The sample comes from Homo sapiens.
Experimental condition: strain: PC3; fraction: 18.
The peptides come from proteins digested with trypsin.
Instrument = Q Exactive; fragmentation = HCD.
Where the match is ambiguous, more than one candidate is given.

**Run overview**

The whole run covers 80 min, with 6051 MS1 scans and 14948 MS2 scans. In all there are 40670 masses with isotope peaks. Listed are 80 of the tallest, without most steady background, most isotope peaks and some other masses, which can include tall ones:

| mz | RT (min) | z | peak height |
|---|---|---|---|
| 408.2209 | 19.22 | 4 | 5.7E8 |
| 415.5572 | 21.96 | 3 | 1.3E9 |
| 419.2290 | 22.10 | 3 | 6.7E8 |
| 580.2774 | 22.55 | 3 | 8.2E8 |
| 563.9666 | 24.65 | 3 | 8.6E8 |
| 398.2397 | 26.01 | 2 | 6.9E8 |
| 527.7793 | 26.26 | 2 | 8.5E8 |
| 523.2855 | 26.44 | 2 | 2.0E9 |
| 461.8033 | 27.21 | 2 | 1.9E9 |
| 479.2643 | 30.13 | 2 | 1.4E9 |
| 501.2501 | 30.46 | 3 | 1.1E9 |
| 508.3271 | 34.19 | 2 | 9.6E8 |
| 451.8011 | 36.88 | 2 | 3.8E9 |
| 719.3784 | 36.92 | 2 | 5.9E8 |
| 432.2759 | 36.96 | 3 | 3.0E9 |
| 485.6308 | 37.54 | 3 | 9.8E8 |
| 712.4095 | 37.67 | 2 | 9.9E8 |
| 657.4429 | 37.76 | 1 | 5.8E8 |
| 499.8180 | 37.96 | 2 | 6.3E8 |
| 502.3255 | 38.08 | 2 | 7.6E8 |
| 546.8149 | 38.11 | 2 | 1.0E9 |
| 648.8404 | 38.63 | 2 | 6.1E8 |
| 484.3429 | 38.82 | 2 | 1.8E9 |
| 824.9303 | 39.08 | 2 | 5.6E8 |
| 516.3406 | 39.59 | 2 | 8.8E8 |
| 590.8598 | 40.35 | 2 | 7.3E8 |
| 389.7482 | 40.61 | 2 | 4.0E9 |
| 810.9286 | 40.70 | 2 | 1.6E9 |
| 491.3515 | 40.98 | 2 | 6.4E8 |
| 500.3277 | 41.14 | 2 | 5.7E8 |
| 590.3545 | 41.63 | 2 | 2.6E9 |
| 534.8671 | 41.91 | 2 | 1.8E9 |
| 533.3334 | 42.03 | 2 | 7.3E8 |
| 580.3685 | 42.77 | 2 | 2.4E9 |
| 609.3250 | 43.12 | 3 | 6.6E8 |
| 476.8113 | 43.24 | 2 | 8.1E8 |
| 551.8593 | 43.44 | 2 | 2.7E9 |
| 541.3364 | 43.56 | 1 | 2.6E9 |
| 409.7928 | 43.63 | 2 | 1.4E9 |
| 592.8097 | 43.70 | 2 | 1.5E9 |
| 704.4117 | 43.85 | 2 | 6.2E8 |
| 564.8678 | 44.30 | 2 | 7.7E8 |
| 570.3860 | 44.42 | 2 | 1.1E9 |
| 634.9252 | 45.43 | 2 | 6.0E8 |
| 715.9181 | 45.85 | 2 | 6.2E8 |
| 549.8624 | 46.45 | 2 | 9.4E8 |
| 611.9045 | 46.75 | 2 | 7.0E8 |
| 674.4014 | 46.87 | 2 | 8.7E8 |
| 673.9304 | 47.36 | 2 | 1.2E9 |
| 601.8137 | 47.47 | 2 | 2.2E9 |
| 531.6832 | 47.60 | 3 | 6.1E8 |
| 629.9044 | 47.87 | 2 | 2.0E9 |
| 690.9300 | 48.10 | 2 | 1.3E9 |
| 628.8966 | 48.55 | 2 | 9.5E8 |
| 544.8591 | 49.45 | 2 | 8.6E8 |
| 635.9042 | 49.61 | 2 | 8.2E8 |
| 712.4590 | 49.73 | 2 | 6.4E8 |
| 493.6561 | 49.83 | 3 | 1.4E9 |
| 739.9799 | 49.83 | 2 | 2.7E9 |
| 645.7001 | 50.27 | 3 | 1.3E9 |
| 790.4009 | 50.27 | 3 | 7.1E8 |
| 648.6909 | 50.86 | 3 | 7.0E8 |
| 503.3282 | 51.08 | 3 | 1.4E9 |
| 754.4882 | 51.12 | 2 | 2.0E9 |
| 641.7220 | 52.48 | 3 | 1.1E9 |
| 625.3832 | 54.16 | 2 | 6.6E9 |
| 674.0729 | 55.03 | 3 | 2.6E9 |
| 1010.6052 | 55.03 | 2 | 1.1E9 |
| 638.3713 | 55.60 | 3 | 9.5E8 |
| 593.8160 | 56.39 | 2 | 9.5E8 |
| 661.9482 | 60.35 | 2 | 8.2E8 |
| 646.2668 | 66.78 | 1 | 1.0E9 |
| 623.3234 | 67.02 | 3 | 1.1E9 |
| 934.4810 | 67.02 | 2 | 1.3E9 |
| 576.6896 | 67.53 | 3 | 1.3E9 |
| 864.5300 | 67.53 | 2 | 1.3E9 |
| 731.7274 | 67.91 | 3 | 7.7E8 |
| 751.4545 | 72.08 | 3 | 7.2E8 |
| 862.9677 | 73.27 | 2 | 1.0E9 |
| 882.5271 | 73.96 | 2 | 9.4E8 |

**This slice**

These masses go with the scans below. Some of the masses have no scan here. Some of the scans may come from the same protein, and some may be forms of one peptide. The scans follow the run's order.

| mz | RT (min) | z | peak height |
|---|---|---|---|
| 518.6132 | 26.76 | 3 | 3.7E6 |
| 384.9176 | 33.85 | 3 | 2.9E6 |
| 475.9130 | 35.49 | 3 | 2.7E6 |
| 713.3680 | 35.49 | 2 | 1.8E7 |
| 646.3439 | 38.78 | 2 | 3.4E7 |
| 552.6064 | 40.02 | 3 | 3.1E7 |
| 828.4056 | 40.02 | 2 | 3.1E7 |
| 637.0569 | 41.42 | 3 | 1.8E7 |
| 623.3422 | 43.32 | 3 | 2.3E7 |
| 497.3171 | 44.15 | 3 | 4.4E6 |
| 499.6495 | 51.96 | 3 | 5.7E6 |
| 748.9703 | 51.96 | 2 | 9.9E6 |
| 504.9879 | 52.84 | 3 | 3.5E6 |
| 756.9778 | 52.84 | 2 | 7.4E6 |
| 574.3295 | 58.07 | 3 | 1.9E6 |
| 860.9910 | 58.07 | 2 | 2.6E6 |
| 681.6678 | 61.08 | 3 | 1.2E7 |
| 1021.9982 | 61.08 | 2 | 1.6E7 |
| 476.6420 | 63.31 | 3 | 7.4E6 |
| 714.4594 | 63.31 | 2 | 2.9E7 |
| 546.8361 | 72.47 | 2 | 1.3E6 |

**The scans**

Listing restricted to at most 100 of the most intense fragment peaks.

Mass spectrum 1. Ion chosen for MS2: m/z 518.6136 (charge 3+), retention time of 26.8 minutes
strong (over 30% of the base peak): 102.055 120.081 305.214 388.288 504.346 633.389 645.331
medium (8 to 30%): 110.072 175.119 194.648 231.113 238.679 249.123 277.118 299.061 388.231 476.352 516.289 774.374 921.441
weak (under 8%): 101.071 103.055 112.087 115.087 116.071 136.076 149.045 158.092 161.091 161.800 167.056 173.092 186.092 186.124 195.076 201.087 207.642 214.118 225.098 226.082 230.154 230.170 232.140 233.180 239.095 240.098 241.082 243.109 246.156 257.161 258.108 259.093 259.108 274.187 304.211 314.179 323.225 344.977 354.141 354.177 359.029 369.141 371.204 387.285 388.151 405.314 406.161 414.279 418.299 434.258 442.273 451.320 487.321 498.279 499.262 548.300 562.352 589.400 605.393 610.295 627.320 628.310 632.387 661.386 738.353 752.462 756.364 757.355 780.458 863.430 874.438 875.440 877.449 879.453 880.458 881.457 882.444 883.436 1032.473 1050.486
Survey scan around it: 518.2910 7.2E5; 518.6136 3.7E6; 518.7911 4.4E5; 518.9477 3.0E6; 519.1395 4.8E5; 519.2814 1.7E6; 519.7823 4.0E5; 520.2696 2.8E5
Identified fragments:
175.12	y1 +R
274.19	y2 +V
388.23	y3 +N
516.29	y4 +Q
645.33	y5 +E
774.37	y6 +E
921.44	y7 +F
1050.49	y8 +E
504.35	b2 +K[TMTpro]A
633.39	b3 +E
780.46	b4 +F
158.09	y1-17
257.16	y2-17
371.20	y3-17
498.28	y4-18
499.26	y4-17
627.32	y5-18
628.31	y5-17
756.36	y6-18
757.36	y6-17
1032.47	y8-18
487.32	b2-17
405.31	a1
476.35	a2
605.39	a3
752.46	a4
173.09	internal AE-28
186.12	internal NV-28
201.09	internal AE
214.12	internal NV
240.10	internal EQ-18
241.08	internal EE-18
243.11	internal QN
249.12	internal EF-28
258.11	internal EQ
259.09	internal EE
259.11	internal EF-18
277.12	internal EF
388.15	internal EFE-18
406.16	internal EFE
101.07	Q immonium
102.06	E immonium
112.09	R-17 immonium
120.08	F immonium
305.21	intact tag
Top hit: K[TMTpro]AEFEEQNVR
How sure: strong
Next best: [TMTpro]-KAEFEEQNVR (very weak)
The peaks do not settle the modification site.
Source protein: CGG triplet repeat-binding protein 1 (CGGBP1, Q9UFW8)

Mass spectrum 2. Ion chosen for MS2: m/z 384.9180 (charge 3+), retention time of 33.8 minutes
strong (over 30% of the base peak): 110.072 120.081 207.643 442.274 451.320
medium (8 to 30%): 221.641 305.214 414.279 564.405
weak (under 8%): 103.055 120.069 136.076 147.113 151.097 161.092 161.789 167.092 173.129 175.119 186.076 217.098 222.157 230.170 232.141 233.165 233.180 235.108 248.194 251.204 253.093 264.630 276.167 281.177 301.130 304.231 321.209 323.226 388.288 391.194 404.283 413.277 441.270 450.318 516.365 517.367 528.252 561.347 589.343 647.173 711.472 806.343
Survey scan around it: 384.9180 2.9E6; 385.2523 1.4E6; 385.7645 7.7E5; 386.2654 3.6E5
Identified fragments:
451.32	y1 +K[TMTpro]
564.41	y2 +L
711.47	y3 +F
442.27	b4
221.64	b4^2
589.34	b5 +F
414.28	a4
561.35	a5
120.08	F immonium
305.21	intact tag
Top hit: LRATFLK[TMTpro]
How sure: moderate
Next best: none close
Source protein: WASH complex subunit 5 (WASHC5, Q12768), if the peptide is right

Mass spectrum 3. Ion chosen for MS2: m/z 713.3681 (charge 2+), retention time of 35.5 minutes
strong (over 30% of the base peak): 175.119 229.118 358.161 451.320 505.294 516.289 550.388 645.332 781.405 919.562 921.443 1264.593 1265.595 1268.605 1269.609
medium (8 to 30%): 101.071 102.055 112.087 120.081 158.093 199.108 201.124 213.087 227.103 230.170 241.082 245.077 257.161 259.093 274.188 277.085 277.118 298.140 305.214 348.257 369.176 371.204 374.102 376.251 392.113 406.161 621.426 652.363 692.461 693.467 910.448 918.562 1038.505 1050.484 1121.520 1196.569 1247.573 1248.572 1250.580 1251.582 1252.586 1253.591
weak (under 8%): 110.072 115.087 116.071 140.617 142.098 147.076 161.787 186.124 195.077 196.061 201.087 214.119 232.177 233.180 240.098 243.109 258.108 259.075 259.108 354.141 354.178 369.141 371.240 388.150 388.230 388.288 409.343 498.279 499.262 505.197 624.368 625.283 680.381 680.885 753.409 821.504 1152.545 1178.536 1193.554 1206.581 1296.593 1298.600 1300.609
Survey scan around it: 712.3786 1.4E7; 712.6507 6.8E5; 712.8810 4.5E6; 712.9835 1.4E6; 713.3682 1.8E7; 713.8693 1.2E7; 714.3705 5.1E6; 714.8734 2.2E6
Relative to scan 1, this peptide measures about 128.10 Da lighter. Shared peaks include that scan's y1, y2, y3, y4, y5, y7 and y8. Moved by the same mass: that scan's b2 to 376.25 (b1 here), b3 to 505.29 (b2 here), b4 to 652.36 (b3 here).
Identified fragments:
175.12	y1 +R
274.19	y2 +V
388.23	y3 +N
516.29	y4 +Q
645.33	y5 +E
921.44	y7 +FE
1050.48	y8 +E
376.25	b1 +[TMTpro]-A
505.29	b2 +E
652.36	b3 +F
781.41	b4 +E
910.45	b5 +E
1038.51	b6 +Q
1152.55	b7 +N
158.09	y1-17
257.16	y2-17
371.20	y3-17
498.28	y4-18
499.26	y4-17
348.26	a1
624.37	a3
753.41	a4
388.15	internal EFE-18
406.16	internal EFE
101.07	Q immonium
102.06	E immonium
112.09	R-17 immonium
120.08	F immonium
305.21	intact tag
Top hit: [TMTpro]-AEFEEQNVR
How sure: very strong
Next best: none close
Source protein: CGG triplet repeat-binding protein 1 (CGGBP1, Q9UFW8)

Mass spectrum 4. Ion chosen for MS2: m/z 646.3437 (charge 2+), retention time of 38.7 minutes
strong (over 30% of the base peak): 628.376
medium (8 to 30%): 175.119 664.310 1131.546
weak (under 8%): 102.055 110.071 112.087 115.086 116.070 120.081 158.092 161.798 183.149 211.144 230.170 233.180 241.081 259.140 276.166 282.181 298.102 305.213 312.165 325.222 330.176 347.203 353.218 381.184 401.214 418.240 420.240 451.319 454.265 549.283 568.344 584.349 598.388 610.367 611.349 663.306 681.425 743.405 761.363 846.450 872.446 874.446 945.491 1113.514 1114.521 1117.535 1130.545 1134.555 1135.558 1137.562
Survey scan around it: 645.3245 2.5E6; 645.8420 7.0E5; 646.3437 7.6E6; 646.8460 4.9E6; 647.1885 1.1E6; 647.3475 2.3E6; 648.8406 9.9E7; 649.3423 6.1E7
Identified fragments:
175.12	y1 +R
276.17	y2 +T
347.20	y3 +A
418.24	y4 +A
628.38	y6 +PL
743.41	y7 +D
872.45	y8 +E
420.24	b1 +[TMTpro]-D
549.28	b2 +E
664.31	b3 +D
761.36	b4 +P
874.45	b5 +L
945.49	b6 +A
158.09	y1-17
259.14	y2-17
330.18	y3-17
401.21	y4-17
610.37	y6-18
611.35	y6-17
846.45	a5
183.15	internal PL-28
211.14	internal PL
282.18	internal PLA
353.22	internal PLAA
454.27	internal PLAAT
102.06	E immonium
112.09	R-17 immonium
305.21	intact tag
Top hit: [TMTpro]-DEDPLAATR
How sure: very strong
Next best: none close
Source protein: tRNA methyltransferase 10 homolog C (TRMT10C, Q7L0Y3)

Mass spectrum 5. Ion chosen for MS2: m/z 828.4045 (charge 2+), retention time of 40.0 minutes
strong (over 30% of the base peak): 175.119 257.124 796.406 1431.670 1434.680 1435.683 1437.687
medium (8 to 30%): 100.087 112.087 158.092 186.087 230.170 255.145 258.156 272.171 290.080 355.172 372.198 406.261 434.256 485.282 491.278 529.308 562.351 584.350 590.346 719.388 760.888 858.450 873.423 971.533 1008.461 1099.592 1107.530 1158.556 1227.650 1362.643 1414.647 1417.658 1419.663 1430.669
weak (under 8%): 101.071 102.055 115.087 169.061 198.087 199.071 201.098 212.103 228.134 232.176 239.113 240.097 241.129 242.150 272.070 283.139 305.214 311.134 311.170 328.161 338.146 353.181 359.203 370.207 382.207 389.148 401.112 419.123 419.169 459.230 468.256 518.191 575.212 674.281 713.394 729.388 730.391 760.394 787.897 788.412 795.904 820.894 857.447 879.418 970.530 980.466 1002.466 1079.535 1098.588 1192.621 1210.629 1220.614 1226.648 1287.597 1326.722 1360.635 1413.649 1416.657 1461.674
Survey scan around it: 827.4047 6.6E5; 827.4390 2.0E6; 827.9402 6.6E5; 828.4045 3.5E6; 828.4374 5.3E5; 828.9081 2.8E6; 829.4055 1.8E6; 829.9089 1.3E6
Identified fragments:
175.12	y1 +R
434.26	b1 +[TMTpro]-E
491.28	b2 +G
590.35	b3 +V
719.39	b4 +E
879.42	b5 +C[Carbamidomethyl]
1008.46	b6 +E
1107.53	b7 +V
1220.61	b8 +I
158.09	y1-17
258.16	y2-64
372.20	y3-64
419.17	y3-17
485.28	y4-64
584.35	y5-64
713.39	y6-64
873.42	y7-64
1002.47	y8-64
1158.56	y10-64
406.26	a1
562.35	a3
980.47	a6
1079.54	a7
1192.62	a8
796.41	p-64^2
102.06	E immonium
112.09	R-17 immonium
305.21	intact tag
Top hit: [TMTpro]-EGVEC[Carbamidomethyl]EVINM[Oxidation]R
How sure: very strong
Next best: none close
Source protein: Pyruvate dehydrogenase E1 component subunit beta, mitochondrial (PDHB, P11177)

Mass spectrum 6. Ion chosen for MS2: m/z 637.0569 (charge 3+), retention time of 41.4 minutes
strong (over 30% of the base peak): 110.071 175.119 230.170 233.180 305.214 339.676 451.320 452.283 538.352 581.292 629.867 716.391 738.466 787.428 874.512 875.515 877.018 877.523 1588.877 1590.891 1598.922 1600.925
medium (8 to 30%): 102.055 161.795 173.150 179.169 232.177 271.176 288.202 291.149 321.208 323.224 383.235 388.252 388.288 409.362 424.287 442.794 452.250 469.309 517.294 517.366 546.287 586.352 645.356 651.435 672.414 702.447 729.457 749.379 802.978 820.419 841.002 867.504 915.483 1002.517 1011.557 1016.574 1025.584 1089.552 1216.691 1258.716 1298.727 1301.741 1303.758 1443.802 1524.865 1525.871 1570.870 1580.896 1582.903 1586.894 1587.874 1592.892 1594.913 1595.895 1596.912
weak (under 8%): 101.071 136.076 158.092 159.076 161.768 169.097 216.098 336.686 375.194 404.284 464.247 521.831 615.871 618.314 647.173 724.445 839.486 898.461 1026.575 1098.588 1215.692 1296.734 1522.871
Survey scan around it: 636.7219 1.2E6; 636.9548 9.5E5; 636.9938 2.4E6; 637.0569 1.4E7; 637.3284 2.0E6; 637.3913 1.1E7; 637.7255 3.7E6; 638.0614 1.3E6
Identified fragments:
451.32	y1 +K[TMTpro]
538.35	y2 +S
651.44	y3 +I
738.47	y4 +S
867.50	y5 +E
1025.58	y7 +GT
452.28	b1 +[TMTpro]-F
442.79	b2^2 +K[TMTpro]
521.83	b4^2 +GT
586.35	b5^2 +E
1258.72	b6 +S
629.87	b6^2
424.29	a1
102.06	E immonium
305.21	intact tag
Top hit: [TMTpro]-FK[TMTpro]GTESISK[TMTpro]
How sure: very strong
Next best: none close
Source protein: Peptidyl-prolyl cis-trans isomerase FKBP3 (FKBP3, Q00688)
Further peaks fit a co-eluting peptide: [TMTpro]-M[Oxidation]EPAASSQAAVEELR (3+, m/z 636.99): y1 175.12, y2 288.20, y4 546.29, b2 581.29, y5 645.36, y6 716.39, b4 749.38, y7 787.43, b5 820.42, y8 915.48, y9 1002.52, y10 1089.55

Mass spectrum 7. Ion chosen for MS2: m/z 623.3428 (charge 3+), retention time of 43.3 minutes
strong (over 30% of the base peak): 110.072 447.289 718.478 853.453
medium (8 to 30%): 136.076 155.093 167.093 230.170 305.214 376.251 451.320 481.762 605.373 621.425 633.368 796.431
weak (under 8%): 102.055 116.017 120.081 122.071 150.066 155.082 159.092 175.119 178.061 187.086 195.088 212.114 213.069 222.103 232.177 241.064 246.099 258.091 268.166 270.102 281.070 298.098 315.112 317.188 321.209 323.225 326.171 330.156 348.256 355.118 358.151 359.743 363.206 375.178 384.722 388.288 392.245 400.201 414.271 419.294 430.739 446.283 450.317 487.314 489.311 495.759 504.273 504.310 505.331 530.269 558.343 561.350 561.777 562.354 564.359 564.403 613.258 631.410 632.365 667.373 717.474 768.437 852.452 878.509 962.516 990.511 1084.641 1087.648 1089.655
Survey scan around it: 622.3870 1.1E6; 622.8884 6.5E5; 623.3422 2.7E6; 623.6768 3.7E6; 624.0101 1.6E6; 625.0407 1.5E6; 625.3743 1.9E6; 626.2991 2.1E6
Identified fragments:
451.32	y1 +K[TMTpro]
564.40	y2 +L
621.43	y3 +G
718.48	y4 +P
359.74	y4^2
878.51	y5 +C[Carbamidomethyl]
376.25	b1 +[TMTpro]-A
447.29	b2 +A
633.37	b3 +W
796.43	b4 +Y
853.45	b5 +G
990.51	b6 +H
495.76	b6^2
348.26	a1
419.29	a2
605.37	a3
768.44	a4
962.52	a6
155.08	internal PG
167.09	internal GH-28
195.09	internal GH
258.09	internal C[Carbamidomethyl]P
268.17	internal PGL
270.10	internal HC[Carbamidomethyl]-28
298.10	internal HC[Carbamidomethyl]
315.11	internal C[Carbamidomethyl]PG
355.12	internal GHC[Carbamidomethyl]
358.15	internal YGH
110.07	H immonium
136.08	Y immonium
159.09	W immonium
305.21	intact tag
Top hit: [TMTpro]-AAWYGHC[Carbamidomethyl]PGLK[TMTpro]
How sure: very strong
Next best: none close
Source protein: Pyruvate dehydrogenase E1 component subunit beta, mitochondrial (PDHB, P11177)

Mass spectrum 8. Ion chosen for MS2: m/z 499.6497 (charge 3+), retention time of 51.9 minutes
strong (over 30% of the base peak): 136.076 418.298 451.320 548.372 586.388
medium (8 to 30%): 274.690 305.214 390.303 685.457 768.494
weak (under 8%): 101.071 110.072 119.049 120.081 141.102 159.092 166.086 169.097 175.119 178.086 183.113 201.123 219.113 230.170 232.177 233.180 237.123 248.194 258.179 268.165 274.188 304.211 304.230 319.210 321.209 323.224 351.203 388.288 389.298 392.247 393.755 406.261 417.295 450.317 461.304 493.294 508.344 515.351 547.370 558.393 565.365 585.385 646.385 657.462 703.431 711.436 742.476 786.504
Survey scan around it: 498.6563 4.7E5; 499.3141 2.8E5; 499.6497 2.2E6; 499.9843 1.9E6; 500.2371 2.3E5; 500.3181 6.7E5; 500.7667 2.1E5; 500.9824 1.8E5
Identified fragments:
451.32	y1 +K[TMTpro]
548.37	y2 +P
274.69	y2^2
711.44	y3 +Y
418.30	b1 +[TMTpro]-I
515.35	b2 +P
586.39	b3 +A
685.46	b4 +V
786.50	b5 +T
768.49	b5-18
390.30	a1
558.39	a3
657.46	a4
141.10	internal PA-28
169.10	internal PA
183.11	internal VT-18
201.12	internal VT
268.17	internal PAV
136.08	Y immonium
305.21	intact tag
Top hit: [TMTpro]-IPAVTYPK[TMTpro]
How sure: very strong
Next best: none close
Source protein: tRNA methyltransferase 10 homolog C (TRMT10C, Q7L0Y3)

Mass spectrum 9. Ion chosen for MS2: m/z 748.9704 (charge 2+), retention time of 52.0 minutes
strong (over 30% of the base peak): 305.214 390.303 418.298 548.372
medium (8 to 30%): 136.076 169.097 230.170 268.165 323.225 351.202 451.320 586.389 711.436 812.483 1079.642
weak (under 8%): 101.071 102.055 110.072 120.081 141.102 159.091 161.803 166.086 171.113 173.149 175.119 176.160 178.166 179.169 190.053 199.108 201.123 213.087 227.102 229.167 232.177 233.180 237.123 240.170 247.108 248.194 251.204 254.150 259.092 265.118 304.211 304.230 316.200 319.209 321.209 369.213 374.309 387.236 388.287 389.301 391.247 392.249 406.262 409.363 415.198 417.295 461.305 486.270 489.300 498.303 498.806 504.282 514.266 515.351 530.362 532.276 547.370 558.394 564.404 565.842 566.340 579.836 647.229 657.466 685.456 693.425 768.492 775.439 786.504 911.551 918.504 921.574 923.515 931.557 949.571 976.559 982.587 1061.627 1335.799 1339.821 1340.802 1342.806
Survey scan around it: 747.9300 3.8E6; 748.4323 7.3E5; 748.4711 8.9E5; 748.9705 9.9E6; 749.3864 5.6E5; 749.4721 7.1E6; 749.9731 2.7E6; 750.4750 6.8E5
Same neutral mass as scan 8, in a different charge state and at about the same time. Recurring here: that scan's b1, b2, b3, b4, b5, y1, y2 and y3.
Identified fragments:
451.32	y1 +K[TMTpro]
548.37	y2 +P
711.44	y3 +Y
812.48	y4 +T
911.55	y5 +V
982.59	y6 +A
1079.64	y7 +P
418.30	b1 +[TMTpro]-I
515.35	b2 +P
586.39	b3 +A
685.46	b4 +V
786.50	b5 +T
949.57	b6 +Y
530.36	y2-18
693.43	y3-18
1061.63	y7-18
768.49	b5-18
931.56	b6-18
390.30	a1
558.39	a3
657.47	a4
921.57	a6
141.10	internal PA-28
169.10	internal PA
171.11	internal AV
201.12	internal VT
237.12	internal TY-28
247.11	internal TY-18
265.12	internal TY
268.17	internal PAV
369.21	internal PAVT
532.28	internal PAVTY
136.08	Y immonium
305.21	intact tag
Top hit: [TMTpro]-IPAVTYPK[TMTpro]
How sure: very strong
Next best: none close
Source protein: tRNA methyltransferase 10 homolog C (TRMT10C, Q7L0Y3)

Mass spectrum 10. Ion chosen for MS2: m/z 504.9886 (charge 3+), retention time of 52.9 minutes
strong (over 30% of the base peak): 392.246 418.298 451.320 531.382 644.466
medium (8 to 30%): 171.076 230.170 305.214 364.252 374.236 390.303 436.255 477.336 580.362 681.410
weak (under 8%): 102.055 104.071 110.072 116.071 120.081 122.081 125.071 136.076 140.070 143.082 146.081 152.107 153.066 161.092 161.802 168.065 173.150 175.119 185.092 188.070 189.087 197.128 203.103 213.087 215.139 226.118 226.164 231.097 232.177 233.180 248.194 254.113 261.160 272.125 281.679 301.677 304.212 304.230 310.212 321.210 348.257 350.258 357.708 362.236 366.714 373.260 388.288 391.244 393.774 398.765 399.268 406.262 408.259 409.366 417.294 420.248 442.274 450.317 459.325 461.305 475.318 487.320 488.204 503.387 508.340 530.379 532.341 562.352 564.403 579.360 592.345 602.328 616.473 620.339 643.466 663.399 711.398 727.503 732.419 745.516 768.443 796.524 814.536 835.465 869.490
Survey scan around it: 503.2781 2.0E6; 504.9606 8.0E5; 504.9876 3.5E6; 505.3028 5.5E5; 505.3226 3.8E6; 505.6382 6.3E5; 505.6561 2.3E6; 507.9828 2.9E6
Identified fragments:
451.32	y1 +K[TMTpro]
226.16	y1^2
580.36	y2 +E
681.41	y3 +T
768.44	y4 +S
869.49	y5 +T
418.30	b1 +[TMTpro]-L
531.38	b2 +L
644.47	b3 +L
745.52	b4 +T
562.35	y2-18
281.68	y2-18^2
663.40	y3-18
727.50	b4-18
814.54	b5-18
390.30	a1
503.39	a2
616.47	a3
161.09	internal TS-28
171.08	internal TS-18
189.09	internal TS
197.13	internal LT-18
203.10	internal TE-28
213.09	internal TE-18
215.14	internal LT
231.10	internal TE
102.06	E immonium
305.21	intact tag
Top hit: [TMTpro]-LLLTSTEK[TMTpro]
How sure: very strong
Next best: none close
Source protein: tRNA methyltransferase 10 homolog C (TRMT10C, Q7L0Y3)

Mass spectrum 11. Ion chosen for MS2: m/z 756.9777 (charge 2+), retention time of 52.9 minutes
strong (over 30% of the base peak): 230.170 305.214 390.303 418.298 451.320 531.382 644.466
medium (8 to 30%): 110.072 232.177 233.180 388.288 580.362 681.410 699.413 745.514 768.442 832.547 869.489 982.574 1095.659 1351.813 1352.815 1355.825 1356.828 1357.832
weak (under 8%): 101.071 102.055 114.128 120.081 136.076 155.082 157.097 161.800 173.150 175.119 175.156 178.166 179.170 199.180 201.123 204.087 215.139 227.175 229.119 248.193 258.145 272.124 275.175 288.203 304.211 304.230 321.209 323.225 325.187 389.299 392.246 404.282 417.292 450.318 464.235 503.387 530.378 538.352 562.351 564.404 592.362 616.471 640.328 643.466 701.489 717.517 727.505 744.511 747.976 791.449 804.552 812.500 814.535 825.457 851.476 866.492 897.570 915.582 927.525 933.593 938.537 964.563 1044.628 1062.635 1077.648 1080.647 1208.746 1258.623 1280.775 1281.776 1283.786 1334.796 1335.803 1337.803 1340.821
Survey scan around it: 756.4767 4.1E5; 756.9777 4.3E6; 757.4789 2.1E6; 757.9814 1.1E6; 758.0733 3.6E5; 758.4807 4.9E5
The same neutral mass as scan 10, in a different charge state and at about the same time. The peaks in common include scan 10's b2, b3, b4, y1, y2, y3, y4 and y5.
Identified fragments:
451.32	y1 +K[TMTpro]
580.36	y2 +E
681.41	y3 +T
768.44	y4 +S
869.49	y5 +T
982.57	y6 +L
1095.66	y7 +L
418.30	b1 +[TMTpro]-L
531.38	b2 +L
644.47	b3 +L
745.51	b4 +T
832.55	b5 +S
933.59	b6 +T
1062.64	b7 +E
562.35	y2-18
851.48	y5-18
964.56	y6-18
1077.65	y7-18
727.51	b4-18
814.54	b5-18
915.58	b6-18
1044.63	b7-18
390.30	a1
503.39	a2
616.47	a3
717.52	a4
804.55	a5
747.98	p-18^2
199.18	internal LL-28
215.14	internal LT
227.18	internal LL
102.06	E immonium
305.21	intact tag
Top hit: [TMTpro]-LLLTSTEK[TMTpro]
How sure: very strong
Next best: none close
Source protein: tRNA methyltransferase 10 homolog C (TRMT10C, Q7L0Y3)

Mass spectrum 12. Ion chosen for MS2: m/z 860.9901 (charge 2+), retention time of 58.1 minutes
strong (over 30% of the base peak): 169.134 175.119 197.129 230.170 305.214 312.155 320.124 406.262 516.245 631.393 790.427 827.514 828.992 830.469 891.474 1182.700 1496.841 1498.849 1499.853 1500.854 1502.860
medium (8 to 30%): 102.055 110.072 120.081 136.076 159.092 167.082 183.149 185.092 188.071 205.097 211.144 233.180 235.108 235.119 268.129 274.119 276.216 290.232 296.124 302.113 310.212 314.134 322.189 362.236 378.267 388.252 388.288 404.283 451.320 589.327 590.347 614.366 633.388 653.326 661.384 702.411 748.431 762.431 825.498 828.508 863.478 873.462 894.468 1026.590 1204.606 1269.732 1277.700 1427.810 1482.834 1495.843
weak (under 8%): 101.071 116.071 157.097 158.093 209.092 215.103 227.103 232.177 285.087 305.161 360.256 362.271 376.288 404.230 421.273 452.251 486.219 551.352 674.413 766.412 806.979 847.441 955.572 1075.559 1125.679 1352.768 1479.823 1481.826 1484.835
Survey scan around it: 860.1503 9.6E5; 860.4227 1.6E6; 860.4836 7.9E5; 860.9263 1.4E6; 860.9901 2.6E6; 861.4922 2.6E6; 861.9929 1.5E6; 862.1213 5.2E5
Identified fragments:
175.12	y1 +R
322.19	y2 +F
631.39	y5 +PIV
827.51	y7 +PV
955.57	y8 +Q
1125.68	y10 +GL
1182.70	y11 +G
1269.73	y12 +S
452.25	b1 +[TMTpro]-M[Oxidation]
653.33	b4 +SGG
766.41	b5 +L
894.47	b6 +Q
158.09	y1-17
305.16	y2-17
404.23	y3-17
614.37	y5-17
589.33	b4-64
702.41	b5-64
830.47	b6-64
1026.59	b8-64
828.99	p-64^2
101.07	Q immonium
120.08	F immonium
305.21	intact tag
Top hit: [TMTpro]-M[Oxidation]SGGLQPVPIVFR
How sure: strong
Next best: none close
Source protein: Pyruvate dehydrogenase E1 component subunit beta, mitochondrial (PDHB, P11177)

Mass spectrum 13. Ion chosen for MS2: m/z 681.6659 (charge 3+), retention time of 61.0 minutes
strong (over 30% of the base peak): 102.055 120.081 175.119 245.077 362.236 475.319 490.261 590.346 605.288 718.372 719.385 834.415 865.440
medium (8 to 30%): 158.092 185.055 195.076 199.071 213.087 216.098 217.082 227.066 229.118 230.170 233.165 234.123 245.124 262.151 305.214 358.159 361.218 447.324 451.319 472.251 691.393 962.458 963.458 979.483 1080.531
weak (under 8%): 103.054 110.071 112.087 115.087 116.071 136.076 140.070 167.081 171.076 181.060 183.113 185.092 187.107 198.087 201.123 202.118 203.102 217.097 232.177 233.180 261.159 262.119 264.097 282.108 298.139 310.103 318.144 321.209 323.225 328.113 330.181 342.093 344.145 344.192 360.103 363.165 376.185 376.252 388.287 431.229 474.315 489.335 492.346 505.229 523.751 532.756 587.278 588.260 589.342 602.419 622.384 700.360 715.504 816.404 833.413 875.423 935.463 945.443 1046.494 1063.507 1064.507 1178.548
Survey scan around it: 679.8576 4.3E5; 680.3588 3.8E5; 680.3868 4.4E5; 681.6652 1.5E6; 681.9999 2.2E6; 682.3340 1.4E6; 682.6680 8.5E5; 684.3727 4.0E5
Identified fragments:
175.12	y1 +R
262.15	y2 +S
361.22	y3 +V
490.26	y4 +E
605.29	y5 +D
718.37	y6 +L
865.44	y7 +F
979.48	y8 +N
1080.53	y9 +T
362.24	b1 +[TMTpro]-G
475.32	b2 +L
590.35	b3 +D
719.39	b4 +E
834.42	b5 +D
963.46	b6 +E
1064.51	b7 +T
1178.55	b8 +N
158.09	y1-17
245.12	y2-17
344.19	y3-17
472.25	y4-18
587.28	y5-18
588.26	y5-17
700.36	y6-18
962.46	y8-17
1063.51	y9-17
816.40	b5-18
945.44	b6-18
1046.49	b7-18
447.32	a2
691.39	a4
935.46	a6
187.11	internal VS
198.09	internal TN-18
201.12	internal LD-28
216.10	internal TN
217.08	internal DE-28
227.07	internal DE-18
229.12	internal LD
233.17	internal FL-28
234.12	internal NF-28
245.08	internal DE
261.16	internal FL
262.12	internal NF
342.09	internal DED-18
344.15	internal DEV
358.16	internal LDE
360.10	internal DED
363.17	internal TNF
376.19	internal FLD
505.23	internal FLDE
102.06	E immonium
112.09	R-17 immonium
120.08	F immonium
305.21	intact tag
Top hit: [TMTpro]-GLDEDETNFLDEVSR
How sure: very strong
Next best: none close
Source protein: PSME3-interacting protein (PSME3IP1, Q9GZU8)

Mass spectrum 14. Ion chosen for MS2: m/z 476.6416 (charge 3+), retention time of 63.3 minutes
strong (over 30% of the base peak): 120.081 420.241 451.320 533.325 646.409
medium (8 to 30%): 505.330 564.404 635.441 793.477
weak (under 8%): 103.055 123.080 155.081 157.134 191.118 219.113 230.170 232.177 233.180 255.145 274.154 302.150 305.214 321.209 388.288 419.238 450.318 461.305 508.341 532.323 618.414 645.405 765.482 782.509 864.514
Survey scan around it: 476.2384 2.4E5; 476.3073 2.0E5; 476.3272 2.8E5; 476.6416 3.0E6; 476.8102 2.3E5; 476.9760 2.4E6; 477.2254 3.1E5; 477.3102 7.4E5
Identified fragments:
451.32	y1 +K[TMTpro]
564.40	y2 +I
635.44	y3 +A
782.51	y4 +F
420.24	b1 +[TMTpro]-D
533.33	b2 +I
646.41	b3 +I
793.48	b4 +F
864.51	b5 +A
765.48	y4-17
505.33	a2
618.41	a3
191.12	internal FA-28
219.11	internal FA
120.08	F immonium
305.21	intact tag
Top hit: [TMTpro]-DIIFAIK[TMTpro]
How sure: strong
Next best: none close
Source protein: Pyruvate dehydrogenase E1 component subunit beta, mitochondrial (PDHB, P11177) (or a close relative)

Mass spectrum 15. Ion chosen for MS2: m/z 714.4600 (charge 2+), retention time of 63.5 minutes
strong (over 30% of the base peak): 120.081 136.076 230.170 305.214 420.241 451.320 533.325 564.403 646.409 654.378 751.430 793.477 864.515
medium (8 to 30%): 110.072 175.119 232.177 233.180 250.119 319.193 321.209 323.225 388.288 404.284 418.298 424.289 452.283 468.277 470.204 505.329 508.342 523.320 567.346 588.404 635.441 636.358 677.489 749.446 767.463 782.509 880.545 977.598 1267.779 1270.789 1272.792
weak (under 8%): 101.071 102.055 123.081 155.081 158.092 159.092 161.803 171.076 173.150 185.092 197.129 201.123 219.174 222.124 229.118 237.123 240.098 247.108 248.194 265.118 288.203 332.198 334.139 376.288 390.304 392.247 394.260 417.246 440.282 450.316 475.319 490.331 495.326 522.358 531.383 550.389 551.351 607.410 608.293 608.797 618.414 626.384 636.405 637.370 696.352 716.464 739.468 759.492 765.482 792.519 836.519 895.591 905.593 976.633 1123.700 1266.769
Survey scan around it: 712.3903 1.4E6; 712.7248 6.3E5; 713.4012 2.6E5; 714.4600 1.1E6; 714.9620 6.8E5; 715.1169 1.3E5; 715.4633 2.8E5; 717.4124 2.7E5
The same neutral mass as scan 14, at another charge and at about the same time. Recurring here: scan 14's b2, b3, b4, b5, y1, y2, y3 and y4.
Identified fragments:
451.32	y1 +K[TMTpro]
564.40	y2 +I
635.44	y3 +A
782.51	y4 +F
895.59	y5 +I
420.24	b1 +[TMTpro]-D
533.33	b2 +I
646.41	b3 +I
793.48	b4 +F
864.52	b5 +A
977.60	b6 +I
765.48	y4-17
392.25	a1
505.33	a2
618.41	a3
836.52	a5
332.20	internal IFA
120.08	F immonium
305.21	intact tag
Top hit: [TMTpro]-DIIFAIK[TMTpro]
How sure: strong
Next best: none close
Source protein: Pyruvate dehydrogenase E1 component subunit beta, mitochondrial (PDHB, P11177) (or a close relative)

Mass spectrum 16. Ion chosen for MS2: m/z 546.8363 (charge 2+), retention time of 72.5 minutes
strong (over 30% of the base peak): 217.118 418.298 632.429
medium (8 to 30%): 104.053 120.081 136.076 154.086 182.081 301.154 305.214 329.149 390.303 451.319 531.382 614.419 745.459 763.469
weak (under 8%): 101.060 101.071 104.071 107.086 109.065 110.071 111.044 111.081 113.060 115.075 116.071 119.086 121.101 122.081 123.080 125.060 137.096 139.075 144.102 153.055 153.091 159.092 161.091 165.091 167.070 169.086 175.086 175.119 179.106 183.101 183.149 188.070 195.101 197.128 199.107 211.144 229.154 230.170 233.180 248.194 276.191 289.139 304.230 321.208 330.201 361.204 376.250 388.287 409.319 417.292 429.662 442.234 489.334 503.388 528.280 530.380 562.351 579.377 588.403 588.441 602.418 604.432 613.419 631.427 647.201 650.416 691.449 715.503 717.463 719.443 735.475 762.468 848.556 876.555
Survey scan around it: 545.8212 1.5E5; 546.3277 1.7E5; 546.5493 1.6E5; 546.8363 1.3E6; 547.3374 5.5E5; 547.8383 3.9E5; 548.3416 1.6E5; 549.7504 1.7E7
Identified fragments:
217.12	y2 +PT
330.20	y3 +L
418.30	b1 +[TMTpro]-I
531.38	b2 +I
632.43	b3 +T
763.47	b4 +M
876.56	b5 +L
199.11	y2-18
614.42	b3-18
745.46	b4-18
390.30	a1
503.39	a2
604.43	a3
735.48	a4
848.56	a5
183.15	internal LP-28
211.14	internal LP
104.05	M immonium
305.21	intact tag
Top hit: [TMTpro]-IITMLPT
How sure: moderate
Next best: none close
Source protein: 3-hydroxyisobutyrate dehydrogenase, mitochondrial (HIBADH, P31937) (or a close relative), if the peptide is right

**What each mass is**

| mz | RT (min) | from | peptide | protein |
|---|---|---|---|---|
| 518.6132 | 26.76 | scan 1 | K[TMTpro]AEFEEQNVR (site uncertain) | CGGBP1 |
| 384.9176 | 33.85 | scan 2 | LRATFLK[TMTpro] (uncertain) | WASHC5, if the peptide is right |
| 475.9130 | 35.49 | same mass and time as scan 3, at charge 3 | [TMTpro]-AEFEEQNVR | CGGBP1 |
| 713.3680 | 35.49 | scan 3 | [TMTpro]-AEFEEQNVR | CGGBP1 |
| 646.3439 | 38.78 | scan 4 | [TMTpro]-DEDPLAATR | TRMT10C |
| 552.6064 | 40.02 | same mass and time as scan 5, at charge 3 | [TMTpro]-EGVEC[Carbamidomethyl]EVINM[Oxidation]R | PDHB |
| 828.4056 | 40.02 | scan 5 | [TMTpro]-EGVEC[Carbamidomethyl]EVINM[Oxidation]R | PDHB |
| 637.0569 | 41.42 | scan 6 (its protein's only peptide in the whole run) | [TMTpro]-FK[TMTpro]GTESISK[TMTpro] | FKBP3 (rests on one peptide) |
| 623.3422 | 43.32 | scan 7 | [TMTpro]-AAWYGHC[Carbamidomethyl]PGLK[TMTpro] | PDHB |
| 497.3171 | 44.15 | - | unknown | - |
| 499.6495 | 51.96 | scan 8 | [TMTpro]-IPAVTYPK[TMTpro] | TRMT10C |
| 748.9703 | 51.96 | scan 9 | [TMTpro]-IPAVTYPK[TMTpro] | TRMT10C |
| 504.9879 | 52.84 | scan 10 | [TMTpro]-LLLTSTEK[TMTpro] | TRMT10C |
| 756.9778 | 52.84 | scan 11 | [TMTpro]-LLLTSTEK[TMTpro] | TRMT10C |
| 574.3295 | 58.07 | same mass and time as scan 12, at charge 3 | [TMTpro]-M[Oxidation]SGGLQPVPIVFR | PDHB |
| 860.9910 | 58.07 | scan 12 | [TMTpro]-M[Oxidation]SGGLQPVPIVFR | PDHB |
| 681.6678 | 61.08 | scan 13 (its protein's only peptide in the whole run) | [TMTpro]-GLDEDETNFLDEVSR | PSME3IP1 (rests on one peptide) |
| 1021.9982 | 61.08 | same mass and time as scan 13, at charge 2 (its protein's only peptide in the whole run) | [TMTpro]-GLDEDETNFLDEVSR | PSME3IP1 (rests on one peptide) |
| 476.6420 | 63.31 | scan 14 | [TMTpro]-DIIFAIK[TMTpro] | PDHB (or a close relative) |
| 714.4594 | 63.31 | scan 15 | [TMTpro]-DIIFAIK[TMTpro] | PDHB (or a close relative) |
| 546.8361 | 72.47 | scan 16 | [TMTpro]-IITMLPT (uncertain) | HIBADH (or a close relative), if the peptide is right |

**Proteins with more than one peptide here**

- Scans 1 and 3: 2 peptides of CGG triplet repeat-binding protein 1 (CGGBP1, Q9UFW8). These scans cover residues 71-80 of its 167 residues.
- Scans 4, 8, 9, 10 and 11: 3 peptides of tRNA methyltransferase 10 homolog C (TRMT10C, Q7L0Y3). These scans cover residues 44-51, 87-95 and 269-276 of its 403 residues.
- Scans 5, 7, 12, 14 and 15: 4 peptides of Pyruvate dehydrogenase E1 component subunit beta, mitochondrial (PDHB, P11177). These scans cover residues 133-145, 163-173, 259-269 and 348-354 of its 359 residues. 1 of the peptides could also come from a close relative.